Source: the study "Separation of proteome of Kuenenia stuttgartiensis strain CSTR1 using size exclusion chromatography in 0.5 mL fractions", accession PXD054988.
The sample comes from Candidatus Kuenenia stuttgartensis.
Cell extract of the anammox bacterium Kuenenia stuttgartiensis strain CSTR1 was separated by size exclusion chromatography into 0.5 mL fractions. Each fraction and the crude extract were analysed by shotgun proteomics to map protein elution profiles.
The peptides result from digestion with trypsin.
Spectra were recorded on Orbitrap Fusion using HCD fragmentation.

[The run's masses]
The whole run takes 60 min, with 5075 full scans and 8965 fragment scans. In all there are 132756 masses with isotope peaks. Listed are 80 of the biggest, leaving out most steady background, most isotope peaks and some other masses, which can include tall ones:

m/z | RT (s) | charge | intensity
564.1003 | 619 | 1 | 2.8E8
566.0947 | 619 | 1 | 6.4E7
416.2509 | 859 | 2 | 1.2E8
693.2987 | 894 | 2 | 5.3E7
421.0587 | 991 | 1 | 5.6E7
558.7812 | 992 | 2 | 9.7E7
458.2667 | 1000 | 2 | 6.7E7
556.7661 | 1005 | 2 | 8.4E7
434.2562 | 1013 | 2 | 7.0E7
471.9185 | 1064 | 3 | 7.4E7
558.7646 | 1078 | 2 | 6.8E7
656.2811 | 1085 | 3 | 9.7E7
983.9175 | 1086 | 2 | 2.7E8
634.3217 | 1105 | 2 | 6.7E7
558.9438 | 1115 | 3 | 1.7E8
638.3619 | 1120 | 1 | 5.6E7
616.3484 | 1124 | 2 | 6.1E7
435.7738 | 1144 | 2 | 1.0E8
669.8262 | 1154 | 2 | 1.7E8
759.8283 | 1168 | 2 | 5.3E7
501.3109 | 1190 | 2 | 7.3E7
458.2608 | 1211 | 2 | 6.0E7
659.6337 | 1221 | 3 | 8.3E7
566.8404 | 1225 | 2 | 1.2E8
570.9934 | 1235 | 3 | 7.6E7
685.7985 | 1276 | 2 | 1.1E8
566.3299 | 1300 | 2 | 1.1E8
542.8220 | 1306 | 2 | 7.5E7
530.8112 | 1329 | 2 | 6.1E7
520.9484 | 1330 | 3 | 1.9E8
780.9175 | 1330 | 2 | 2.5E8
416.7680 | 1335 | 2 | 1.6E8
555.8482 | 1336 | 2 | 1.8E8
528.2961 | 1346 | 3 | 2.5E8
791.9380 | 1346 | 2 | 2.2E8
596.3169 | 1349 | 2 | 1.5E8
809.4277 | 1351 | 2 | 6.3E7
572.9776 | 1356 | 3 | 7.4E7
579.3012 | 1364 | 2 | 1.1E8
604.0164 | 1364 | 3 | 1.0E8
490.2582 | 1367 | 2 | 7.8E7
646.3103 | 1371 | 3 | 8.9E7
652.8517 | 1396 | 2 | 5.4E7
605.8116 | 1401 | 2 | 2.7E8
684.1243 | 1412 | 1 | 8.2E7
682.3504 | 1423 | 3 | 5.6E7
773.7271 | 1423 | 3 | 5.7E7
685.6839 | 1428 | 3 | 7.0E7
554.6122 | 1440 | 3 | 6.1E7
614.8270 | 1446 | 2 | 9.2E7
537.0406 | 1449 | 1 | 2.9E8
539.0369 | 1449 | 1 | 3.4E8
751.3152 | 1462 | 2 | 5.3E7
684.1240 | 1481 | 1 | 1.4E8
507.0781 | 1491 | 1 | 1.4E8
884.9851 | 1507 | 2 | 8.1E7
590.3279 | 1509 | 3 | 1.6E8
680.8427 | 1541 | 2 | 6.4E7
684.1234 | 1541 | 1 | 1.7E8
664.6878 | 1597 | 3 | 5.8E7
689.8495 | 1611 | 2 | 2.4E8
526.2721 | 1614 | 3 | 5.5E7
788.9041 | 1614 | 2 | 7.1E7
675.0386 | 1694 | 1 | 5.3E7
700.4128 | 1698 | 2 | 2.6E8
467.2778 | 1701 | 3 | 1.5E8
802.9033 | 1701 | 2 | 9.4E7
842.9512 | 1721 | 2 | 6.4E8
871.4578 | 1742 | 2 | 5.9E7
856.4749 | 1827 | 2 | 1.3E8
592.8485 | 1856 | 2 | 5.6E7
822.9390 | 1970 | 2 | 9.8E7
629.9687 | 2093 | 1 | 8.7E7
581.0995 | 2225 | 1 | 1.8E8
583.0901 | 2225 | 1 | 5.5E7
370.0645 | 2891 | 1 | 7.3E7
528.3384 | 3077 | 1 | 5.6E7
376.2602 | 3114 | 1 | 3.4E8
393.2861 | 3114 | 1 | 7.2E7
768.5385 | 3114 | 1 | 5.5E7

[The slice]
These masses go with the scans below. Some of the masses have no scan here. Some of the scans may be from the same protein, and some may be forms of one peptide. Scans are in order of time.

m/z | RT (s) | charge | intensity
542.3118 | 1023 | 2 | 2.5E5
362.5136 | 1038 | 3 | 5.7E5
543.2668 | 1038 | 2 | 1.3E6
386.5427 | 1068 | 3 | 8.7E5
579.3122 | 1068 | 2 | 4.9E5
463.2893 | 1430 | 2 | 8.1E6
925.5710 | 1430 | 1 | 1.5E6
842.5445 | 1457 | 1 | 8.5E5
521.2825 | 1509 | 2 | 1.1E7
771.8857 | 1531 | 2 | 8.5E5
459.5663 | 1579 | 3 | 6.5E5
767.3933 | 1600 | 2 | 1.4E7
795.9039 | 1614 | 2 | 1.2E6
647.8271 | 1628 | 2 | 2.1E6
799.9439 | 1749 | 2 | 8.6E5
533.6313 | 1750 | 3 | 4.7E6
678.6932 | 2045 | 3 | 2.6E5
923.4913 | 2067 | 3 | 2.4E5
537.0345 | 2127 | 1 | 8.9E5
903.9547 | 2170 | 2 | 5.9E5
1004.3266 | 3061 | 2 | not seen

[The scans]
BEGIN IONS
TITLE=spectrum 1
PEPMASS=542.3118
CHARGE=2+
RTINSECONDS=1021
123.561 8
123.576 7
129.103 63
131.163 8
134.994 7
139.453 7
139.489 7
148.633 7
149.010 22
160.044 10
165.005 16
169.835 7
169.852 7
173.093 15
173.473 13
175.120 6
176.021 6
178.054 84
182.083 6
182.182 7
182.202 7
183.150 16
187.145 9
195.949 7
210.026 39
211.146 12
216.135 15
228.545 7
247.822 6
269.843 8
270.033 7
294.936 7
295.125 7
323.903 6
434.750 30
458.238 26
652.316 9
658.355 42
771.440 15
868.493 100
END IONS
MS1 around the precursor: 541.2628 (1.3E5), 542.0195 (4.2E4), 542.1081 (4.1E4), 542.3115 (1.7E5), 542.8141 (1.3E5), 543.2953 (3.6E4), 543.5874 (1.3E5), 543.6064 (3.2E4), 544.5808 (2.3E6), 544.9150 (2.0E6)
Fragment ions:
mz,ion
175.120,y1
458.238,y4
658.355,y6
771.440,y7
868.493,y8
434.750,y8++
216.135,b2
Match: SKPLSIPGER
Posterior probability: 0.99
From: Aminotransferase (aspAT, Q1PV12, Kuenenia stuttgartiensis)

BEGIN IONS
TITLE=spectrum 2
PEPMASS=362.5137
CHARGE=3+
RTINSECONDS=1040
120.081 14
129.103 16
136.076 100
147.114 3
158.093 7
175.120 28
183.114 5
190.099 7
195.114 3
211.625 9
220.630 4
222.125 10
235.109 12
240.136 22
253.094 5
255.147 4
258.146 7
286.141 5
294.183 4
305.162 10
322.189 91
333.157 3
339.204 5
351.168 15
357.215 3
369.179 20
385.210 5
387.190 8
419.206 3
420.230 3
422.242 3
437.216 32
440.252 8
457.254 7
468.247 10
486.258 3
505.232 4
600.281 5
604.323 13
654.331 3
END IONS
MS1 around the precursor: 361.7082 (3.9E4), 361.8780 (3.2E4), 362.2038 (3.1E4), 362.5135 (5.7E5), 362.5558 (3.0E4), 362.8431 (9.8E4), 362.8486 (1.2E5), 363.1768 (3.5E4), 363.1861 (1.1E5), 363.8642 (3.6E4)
Fragment ions:
mz,ion
175.120,y1
322.189,y2
437.216,y3
600.281,y4
258.146,b2
387.190,b3
486.258,b4
158.093,y1-NH3
305.162,y2-NH3
419.206,y3-H2O
240.136,b2-H2O
369.179,b3-H2O
468.247,b4-H2O
339.204,KEV-H2O internal
357.215,KEV internal
120.081,imm(F)
136.076,imm(Y)
Match: EKEVYDFR
Posterior probability: 0.99
From: Aminotransferase (aspAT, Q1PV12, Kuenenia stuttgartiensis)

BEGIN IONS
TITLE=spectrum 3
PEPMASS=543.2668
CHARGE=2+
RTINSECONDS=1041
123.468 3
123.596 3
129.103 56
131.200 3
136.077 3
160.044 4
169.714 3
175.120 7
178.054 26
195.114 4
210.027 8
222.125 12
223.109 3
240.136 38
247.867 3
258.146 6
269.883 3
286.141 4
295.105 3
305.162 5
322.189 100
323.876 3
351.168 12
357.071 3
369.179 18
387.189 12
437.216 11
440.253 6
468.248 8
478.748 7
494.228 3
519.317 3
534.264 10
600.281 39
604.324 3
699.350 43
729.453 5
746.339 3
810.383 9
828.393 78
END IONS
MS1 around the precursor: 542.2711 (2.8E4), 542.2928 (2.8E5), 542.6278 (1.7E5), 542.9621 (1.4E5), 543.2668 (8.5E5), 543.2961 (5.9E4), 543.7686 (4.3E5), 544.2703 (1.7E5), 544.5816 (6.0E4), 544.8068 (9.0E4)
The same neutral mass as scan 2, in a different charge state and at about the same time. The peaks in common include scan 2's b2, b3, y1, y2, y3 and y4.
Fragment ions:
mz,ion
175.120,y1
322.189,y2
437.216,y3
600.281,y4
699.350,y5
828.393,y6
478.748,y7++
258.146,b2
387.189,b3
305.162,y2-NH3
810.383,y6-H2O
240.136,b2-H2O
369.179,b3-H2O
468.248,b4-H2O
746.339,b6-H2O
534.264,parent-H2O++
136.077,imm(Y)
Match: EKEVYDFR
Posterior probability: 0.99
From: Aminotransferase (aspAT, Q1PV12, Kuenenia stuttgartiensis)

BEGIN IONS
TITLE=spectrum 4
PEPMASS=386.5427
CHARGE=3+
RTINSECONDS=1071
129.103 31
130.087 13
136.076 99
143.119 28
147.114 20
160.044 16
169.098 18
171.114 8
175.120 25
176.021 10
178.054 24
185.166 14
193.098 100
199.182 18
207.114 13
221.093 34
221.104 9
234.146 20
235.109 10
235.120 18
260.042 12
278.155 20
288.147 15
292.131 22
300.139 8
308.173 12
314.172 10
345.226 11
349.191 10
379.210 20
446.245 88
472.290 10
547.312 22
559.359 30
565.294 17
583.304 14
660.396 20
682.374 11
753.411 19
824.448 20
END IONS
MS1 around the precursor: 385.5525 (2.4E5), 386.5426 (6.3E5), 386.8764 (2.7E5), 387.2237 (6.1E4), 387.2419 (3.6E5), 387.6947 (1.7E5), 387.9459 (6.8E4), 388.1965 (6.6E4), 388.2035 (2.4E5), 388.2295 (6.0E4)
Fragment ions:
mz,ion
147.114,y1
278.155,y2
349.191,y3
446.245,y4
583.304,y5
682.374,y6
753.411,y7
824.448,y8
171.114,b2
129.103,y1-H2O
130.087,y1-NH3
143.119,a2
292.131,GYA internal
300.139,PAM internal
308.173,AVH internal
379.210,AAVH internal
136.076,imm(Y)
Match: IGYAAVHPAMK
Posterior probability: 0.99
From: Aminotransferase (aspAT, Q1PV12, Kuenenia stuttgartiensis)

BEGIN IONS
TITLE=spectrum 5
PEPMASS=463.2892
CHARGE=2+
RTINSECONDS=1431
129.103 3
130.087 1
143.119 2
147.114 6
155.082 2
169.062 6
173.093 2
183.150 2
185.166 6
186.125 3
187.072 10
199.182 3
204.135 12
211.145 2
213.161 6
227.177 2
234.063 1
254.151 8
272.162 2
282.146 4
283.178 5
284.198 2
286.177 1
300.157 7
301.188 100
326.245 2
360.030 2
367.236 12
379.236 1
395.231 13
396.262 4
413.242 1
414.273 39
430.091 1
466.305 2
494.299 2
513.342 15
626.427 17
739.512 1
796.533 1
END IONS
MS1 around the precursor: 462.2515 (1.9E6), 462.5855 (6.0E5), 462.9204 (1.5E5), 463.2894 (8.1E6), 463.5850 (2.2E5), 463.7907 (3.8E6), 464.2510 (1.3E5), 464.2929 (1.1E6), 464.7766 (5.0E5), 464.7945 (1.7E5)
Fragment ions:
mz,ion
147.114,y1
204.135,y2
301.188,y3
414.273,y4
513.342,y5
626.427,y6
739.512,y7
796.533,y8
187.072,b2
300.157,b3
413.242,b4
129.103,y1-H2O
130.087,y1-NH3
186.125,y2-H2O
283.178,y3-H2O
396.262,y4-H2O
169.062,b2-H2O
282.146,b3-H2O
395.231,b4-H2O
494.299,b5-H2O
272.162,a3
155.082,PG internal
183.150,LP-CO internal
185.166,LV-CO internal
199.182,IL-CO internal
211.145,LP internal
213.161,LV internal
227.177,IL internal
284.198,GIL internal
326.245,ILV internal
367.236,VLPG internal
Match: EGILVLPGK
Posterior probability: 0.99
From: Aminotransferase (aspAT, Q1PV12, Kuenenia stuttgartiensis)

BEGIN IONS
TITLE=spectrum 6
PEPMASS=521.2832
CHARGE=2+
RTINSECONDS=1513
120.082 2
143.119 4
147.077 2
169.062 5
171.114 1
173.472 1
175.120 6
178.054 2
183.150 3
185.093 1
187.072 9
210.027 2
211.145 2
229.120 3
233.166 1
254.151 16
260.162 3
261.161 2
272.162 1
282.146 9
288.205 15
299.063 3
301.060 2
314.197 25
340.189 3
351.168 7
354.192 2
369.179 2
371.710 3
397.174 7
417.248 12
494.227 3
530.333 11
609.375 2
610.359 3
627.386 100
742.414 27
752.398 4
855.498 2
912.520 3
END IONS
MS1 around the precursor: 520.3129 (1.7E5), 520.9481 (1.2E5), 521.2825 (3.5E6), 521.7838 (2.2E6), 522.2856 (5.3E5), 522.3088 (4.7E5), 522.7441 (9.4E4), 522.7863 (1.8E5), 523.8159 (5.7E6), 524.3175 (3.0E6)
Fragment ions:
mz,ion
175.120,y1
288.205,y2
417.248,y3
530.333,y4
627.386,y5
314.197,y5++
742.414,y6
371.710,y6++
855.498,y7
912.520,y8
187.072,b2
609.375,y5-H2O
610.359,y5-NH3
169.062,b2-H2O
282.146,b3-H2O
397.174,b4-H2O
494.227,b5-H2O
272.162,a3
143.119,GI-CO internal
171.114,GI internal
183.150,PL-CO internal
211.145,PL internal
229.120,ID internal
340.189,PLE internal
Match: EGIDPLELR
Posterior probability: 0.99
From: DUF3326 domain-containing protein (KsCSTR_15680, Q1Q1N7, Kuenenia stuttgartiensis)

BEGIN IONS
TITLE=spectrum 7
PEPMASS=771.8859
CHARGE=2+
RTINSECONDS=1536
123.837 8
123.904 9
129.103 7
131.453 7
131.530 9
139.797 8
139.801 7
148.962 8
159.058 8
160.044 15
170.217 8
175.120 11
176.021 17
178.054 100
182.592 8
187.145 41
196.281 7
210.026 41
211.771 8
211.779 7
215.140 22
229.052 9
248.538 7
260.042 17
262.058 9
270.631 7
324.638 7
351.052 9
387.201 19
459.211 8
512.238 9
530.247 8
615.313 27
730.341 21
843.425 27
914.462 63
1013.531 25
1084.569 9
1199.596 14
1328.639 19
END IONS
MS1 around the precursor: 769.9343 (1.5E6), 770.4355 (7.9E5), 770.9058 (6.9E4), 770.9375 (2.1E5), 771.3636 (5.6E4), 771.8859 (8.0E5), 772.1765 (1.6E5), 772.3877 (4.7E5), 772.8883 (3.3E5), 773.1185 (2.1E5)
Fragment ions: no ion series assigned
Match: no reliable match

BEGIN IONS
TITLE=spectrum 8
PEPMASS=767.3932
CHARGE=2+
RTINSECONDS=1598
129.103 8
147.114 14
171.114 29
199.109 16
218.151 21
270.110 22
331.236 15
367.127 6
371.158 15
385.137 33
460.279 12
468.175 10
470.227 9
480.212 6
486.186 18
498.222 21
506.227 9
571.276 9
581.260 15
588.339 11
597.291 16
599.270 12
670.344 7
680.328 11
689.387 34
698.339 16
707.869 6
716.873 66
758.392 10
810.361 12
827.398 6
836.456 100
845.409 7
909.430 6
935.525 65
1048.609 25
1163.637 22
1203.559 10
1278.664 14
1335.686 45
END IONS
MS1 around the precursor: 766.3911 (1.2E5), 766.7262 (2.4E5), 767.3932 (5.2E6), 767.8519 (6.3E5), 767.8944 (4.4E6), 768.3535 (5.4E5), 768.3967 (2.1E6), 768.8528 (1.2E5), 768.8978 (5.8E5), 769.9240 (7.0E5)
Fragment ions:
mz,ion
147.114,y1
218.151,y2
331.236,y3
460.279,y4
588.339,y5
689.387,y6
836.456,y7
935.525,y8
1048.609,y9
1163.637,y10
1278.664,y11
1335.686,y12
716.873,y13++
199.109,b2
371.158,b4
486.186,b5
599.270,b6
698.339,b7
845.409,b8
1203.559,b11
129.103,y1-H2O
707.869,y13-H2O++
468.175,b5-H2O
581.260,b6-H2O
680.328,b7-H2O
827.398,b8-H2O
171.114,a2
571.276,a6
670.344,a7
758.392,parent-H2O++
270.110,PGD internal
385.137,PGDD internal
498.222,PGDDL internal
506.227,FTQE internal
597.291,PGDDLV internal
Match: TPGDDLVFTQELAK
Posterior probability: 0.99
From: Aminotransferase (aspAT, Q1PV12, Kuenenia stuttgartiensis)

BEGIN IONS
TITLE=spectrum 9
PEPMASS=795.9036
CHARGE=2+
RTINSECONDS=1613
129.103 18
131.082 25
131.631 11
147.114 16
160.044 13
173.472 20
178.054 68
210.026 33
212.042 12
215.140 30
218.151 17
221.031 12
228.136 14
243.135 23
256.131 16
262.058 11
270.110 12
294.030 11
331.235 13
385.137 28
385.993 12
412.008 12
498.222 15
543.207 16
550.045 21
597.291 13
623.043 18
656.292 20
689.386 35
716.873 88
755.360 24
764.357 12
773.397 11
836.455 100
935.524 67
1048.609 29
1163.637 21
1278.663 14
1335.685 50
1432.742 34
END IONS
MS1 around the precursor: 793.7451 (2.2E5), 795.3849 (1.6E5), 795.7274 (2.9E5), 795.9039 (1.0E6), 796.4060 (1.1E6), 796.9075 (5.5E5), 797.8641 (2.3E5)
Compared with scan 8, the neutral mass is about 57.02 Da heavier. Shared peaks include that scan's y6, y7, y8, y9, y10, y11, y12 and y13++. Shifted by that mass: that scan's b2 to 256.131, b5 to 543.207, b6 to 656.292, b7 to 755.360.
Fragment ions:
mz,ion
147.114,y1
218.151,y2
331.235,y3
689.386,y6
836.455,y7
935.524,y8
1048.609,y9
1163.637,y10
1278.663,y11
1335.685,y12
1432.742,y13
716.873,y13++
256.131,b2
543.207,b5
656.292,b6
755.360,b7
129.103,y1-H2O
131.082,a1
228.136,a2
215.140,EL-CO internal
243.135,EL internal
270.110,PGD internal
385.137,PGDD internal
498.222,PGDDL internal
597.291,PGDDLV internal
Match: (+57.02)-TPGDDLVFTQELAK
Posterior probability: 0.75
Runners-up: another sequence or form - 0.25
From: Aminotransferase (aspAT, Q1PV12, Kuenenia stuttgartiensis), if the peptide is right

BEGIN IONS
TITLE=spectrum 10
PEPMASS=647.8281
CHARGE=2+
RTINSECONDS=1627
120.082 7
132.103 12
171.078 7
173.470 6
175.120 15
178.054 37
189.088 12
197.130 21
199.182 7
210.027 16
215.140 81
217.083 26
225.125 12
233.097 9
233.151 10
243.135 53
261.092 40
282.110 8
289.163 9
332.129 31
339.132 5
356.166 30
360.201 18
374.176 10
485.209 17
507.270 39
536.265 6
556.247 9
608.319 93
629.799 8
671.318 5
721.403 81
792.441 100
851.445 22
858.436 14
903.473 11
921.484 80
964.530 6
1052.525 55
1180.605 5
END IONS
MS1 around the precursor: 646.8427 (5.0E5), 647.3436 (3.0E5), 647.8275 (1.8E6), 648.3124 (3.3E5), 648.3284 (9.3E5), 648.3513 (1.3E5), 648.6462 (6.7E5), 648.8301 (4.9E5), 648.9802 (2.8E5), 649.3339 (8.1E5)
Fragment ions:
mz,ion
175.120,y1
289.163,y2
360.201,y3
507.270,y4
608.319,y5
721.403,y6
792.441,y7
921.484,y8
1052.525,y9
243.135,b2
374.176,b3
903.473,y8-H2O
225.125,b2-H2O
356.166,b3-H2O
485.209,b4-H2O
556.247,b5-H2O
215.140,a2
233.097,ME-CO internal
261.092,ME internal
332.129,MEA internal
120.082,imm(F)
Match: ELMEALTFANR
Posterior probability: 0.99
From: Aminotransferase (aspAT, Q1PV12, Kuenenia stuttgartiensis)

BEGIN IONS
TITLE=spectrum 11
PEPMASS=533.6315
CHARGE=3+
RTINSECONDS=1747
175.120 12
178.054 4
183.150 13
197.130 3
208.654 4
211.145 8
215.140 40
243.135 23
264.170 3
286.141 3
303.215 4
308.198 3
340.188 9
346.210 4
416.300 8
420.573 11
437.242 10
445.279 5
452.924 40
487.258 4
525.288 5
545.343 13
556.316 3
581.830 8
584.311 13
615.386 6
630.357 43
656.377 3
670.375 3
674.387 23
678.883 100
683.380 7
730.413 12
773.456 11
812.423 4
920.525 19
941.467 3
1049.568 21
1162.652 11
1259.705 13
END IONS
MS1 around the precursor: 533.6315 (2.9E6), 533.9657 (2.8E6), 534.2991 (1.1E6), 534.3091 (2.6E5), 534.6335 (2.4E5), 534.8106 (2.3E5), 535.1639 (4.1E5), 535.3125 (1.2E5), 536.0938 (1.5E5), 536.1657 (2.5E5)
Fragment ions:
mz,ion
175.120,y1
303.215,y2
416.300,y3
208.654,y3++
545.343,y4
674.387,y5
773.456,y6
920.525,y7
1049.568,y8
525.288,y8++
1162.652,y9
581.830,y9++
1259.705,y10
630.357,y10++
420.573,y10+++
678.883,y11++
452.924,y11+++
243.135,b2
340.188,b3
437.242,b4
264.170,y4-H2O++
656.377,y5-H2O
670.375,y11-NH3++
215.140,a2
183.150,PL-CO internal
211.145,PL internal
308.198,PPL internal
487.258,PLEF internal
584.311,PPLEF internal
683.380,PPLEFV internal
Match: IEPPLEFVEELKR
Posterior probability: 0.99
From: Aminotransferase (aspAT, Q1PV12, Kuenenia stuttgartiensis)

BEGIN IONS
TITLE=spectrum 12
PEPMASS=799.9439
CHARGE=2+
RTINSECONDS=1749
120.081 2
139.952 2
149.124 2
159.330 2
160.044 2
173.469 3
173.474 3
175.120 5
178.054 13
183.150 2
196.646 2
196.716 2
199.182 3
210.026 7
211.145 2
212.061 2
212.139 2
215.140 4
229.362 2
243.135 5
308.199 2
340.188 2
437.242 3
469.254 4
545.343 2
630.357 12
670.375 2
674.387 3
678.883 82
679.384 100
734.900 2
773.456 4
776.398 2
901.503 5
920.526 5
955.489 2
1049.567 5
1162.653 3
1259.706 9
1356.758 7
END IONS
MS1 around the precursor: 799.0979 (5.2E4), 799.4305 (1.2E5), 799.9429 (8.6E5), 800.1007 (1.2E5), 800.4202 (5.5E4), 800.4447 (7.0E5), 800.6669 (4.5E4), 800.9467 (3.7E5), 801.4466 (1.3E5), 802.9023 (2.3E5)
Same neutral mass as scan 11, at another charge and at about the same time. Shared peaks include scan 11's y5, y6, y7, y8, y9, y10, y10++ and y11++.
Fragment ions:
mz,ion
175.120,y1
545.343,y4
674.387,y5
773.456,y6
920.526,y7
1049.567,y8
1162.653,y9
1259.706,y10
630.357,y10++
1356.758,y11
678.883,y11++
243.135,b2
340.188,b3
437.242,b4
670.375,y11-NH3++
215.140,a2
183.150,PL-CO internal
211.145,PL internal
308.199,PPL internal
120.081,imm(F)
679.384,y11++ 13C
Match: IEPPLEFVEELKR
Posterior probability: 0.99
From: Aminotransferase (aspAT, Q1PV12, Kuenenia stuttgartiensis)

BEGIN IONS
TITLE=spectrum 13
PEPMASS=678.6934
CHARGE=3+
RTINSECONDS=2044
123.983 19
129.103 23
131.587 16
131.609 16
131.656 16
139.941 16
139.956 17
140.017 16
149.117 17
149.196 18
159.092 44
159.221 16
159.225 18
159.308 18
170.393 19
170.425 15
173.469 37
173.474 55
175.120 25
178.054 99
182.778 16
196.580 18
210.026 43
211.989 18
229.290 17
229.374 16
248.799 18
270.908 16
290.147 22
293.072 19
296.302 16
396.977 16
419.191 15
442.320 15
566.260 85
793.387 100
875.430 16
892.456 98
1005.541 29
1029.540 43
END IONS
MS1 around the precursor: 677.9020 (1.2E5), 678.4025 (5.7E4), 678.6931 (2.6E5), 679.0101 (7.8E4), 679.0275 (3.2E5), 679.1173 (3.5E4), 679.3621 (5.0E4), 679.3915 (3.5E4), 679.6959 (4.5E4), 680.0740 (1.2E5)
Fragment ions:
mz,ion
175.120,y1
290.147,y2
419.191,y3
566.260,y4
793.387,y6
892.456,y7
1005.541,y8
1029.540,b10
875.430,y7-NH3
159.092,imm(W)
Match: VKEGIAASSWIVNIFEDR
Posterior probability: 0.90
From: Aminotransferase (aspAT, Q1PV12, Kuenenia stuttgartiensis)

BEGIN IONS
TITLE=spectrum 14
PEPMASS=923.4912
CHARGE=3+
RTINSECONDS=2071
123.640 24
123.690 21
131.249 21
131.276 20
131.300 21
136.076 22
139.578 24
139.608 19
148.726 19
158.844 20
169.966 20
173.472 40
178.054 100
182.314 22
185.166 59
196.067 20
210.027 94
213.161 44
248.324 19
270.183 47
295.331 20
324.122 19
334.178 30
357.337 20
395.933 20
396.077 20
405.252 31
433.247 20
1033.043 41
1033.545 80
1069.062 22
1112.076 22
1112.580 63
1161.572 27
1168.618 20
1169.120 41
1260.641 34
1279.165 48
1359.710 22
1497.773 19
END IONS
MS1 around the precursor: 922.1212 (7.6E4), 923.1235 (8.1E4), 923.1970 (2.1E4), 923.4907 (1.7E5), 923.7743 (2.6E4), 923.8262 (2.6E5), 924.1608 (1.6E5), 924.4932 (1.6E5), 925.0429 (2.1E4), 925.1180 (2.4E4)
Fragment ions:
mz,ion
1161.572,y10
1260.641,y11
1359.710,y12
1033.043,y18++
1112.076,y20++
1168.618,y21++
213.161,b2
270.183,b3
433.247,b4
185.166,a2
405.252,a4
334.178,LGY internal
136.076,imm(Y)
1033.545,y18++ 13C
1169.120,y21++ 13C
Match: VLGYLSAPVLMQHVVTNLQGVC(+57.02)VDR
Posterior probability: 0.90
From: Aminotransferase (aspAT, Q1PV12, Kuenenia stuttgartiensis)

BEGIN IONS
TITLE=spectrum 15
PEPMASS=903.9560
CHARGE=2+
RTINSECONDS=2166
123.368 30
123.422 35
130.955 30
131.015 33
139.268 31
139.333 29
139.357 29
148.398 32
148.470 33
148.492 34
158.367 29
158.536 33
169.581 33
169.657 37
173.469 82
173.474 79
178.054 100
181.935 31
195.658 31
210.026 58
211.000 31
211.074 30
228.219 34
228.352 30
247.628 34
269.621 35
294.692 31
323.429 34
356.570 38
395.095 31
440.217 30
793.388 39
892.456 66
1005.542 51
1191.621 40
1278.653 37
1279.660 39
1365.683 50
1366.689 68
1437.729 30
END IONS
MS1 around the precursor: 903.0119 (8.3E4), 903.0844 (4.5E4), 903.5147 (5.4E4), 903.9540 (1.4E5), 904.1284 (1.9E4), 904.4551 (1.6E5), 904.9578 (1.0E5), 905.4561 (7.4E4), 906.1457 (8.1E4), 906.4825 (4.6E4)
Compared with scan 13, this peptide measures about 227.16 Da lighter. Recurring here: scan 13's y6, y7 and y8.
Fragment ions:
mz,ion
793.388,y6
892.456,y7
1005.542,y8
1191.621,y9
1278.653,y10
1365.683,y11
1279.660,y10 13C
1366.689,y11 13C
Match: EGIAASSWIVNIFEDR
Posterior probability: 0.90
From: Aminotransferase (aspAT, Q1PV12, Kuenenia stuttgartiensis)

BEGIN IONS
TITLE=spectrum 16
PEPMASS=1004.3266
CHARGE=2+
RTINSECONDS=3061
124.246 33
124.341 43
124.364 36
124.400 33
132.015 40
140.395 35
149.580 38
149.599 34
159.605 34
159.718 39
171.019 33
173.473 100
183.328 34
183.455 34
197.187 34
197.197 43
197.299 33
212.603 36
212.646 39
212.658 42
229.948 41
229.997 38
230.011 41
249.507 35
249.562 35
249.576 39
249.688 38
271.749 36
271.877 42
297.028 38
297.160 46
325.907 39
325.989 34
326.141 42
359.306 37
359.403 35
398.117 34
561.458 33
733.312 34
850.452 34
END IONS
Fragment ions: no ion series assigned
Match: unidentified

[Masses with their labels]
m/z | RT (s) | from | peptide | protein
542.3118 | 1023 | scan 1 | SKPLSIPGER | aspAT
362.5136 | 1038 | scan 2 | EKEVYDFR | aspAT
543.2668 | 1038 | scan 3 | EKEVYDFR | aspAT
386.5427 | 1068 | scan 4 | IGYAAVHPAMK | aspAT
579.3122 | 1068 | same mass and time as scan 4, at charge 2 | IGYAAVHPAMK | aspAT
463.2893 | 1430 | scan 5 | EGILVLPGK | aspAT
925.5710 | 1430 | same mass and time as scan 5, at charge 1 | EGILVLPGK | aspAT
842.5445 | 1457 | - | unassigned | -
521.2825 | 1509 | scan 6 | EGIDPLELR | DUF3326 domain-containing protein (Q1Q1N7)
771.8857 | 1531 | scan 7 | unassigned | -
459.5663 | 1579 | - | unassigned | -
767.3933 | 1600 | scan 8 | TPGDDLVFTQELAK | aspAT
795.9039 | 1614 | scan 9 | (+57.02)-TPGDDLVFTQELAK (uncertain) | aspAT, if the peptide is right
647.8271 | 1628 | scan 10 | ELMEALTFANR | aspAT
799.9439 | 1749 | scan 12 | IEPPLEFVEELKR | aspAT
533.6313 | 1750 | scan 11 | IEPPLEFVEELKR | aspAT
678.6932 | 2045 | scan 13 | VKEGIAASSWIVNIFEDR | aspAT
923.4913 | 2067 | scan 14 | VLGYLSAPVLMQHVVTNLQGVC(+57.02)VDR | aspAT
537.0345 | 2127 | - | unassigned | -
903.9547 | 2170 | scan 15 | EGIAASSWIVNIFEDR | aspAT
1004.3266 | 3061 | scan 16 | unassigned | -

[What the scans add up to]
- Scans 1, 2, 3, 4, 5, 8, 10, 11, 12, 13, 14 and 15: 10 peptides of Aminotransferase (aspAT, Q1PV12, Kuenenia stuttgartiensis). These scans cover residues 7-24, 31-38, 44-56, 241-261, 265-300 and 334-356 of its 391 residues. Scan 9 may belong here too.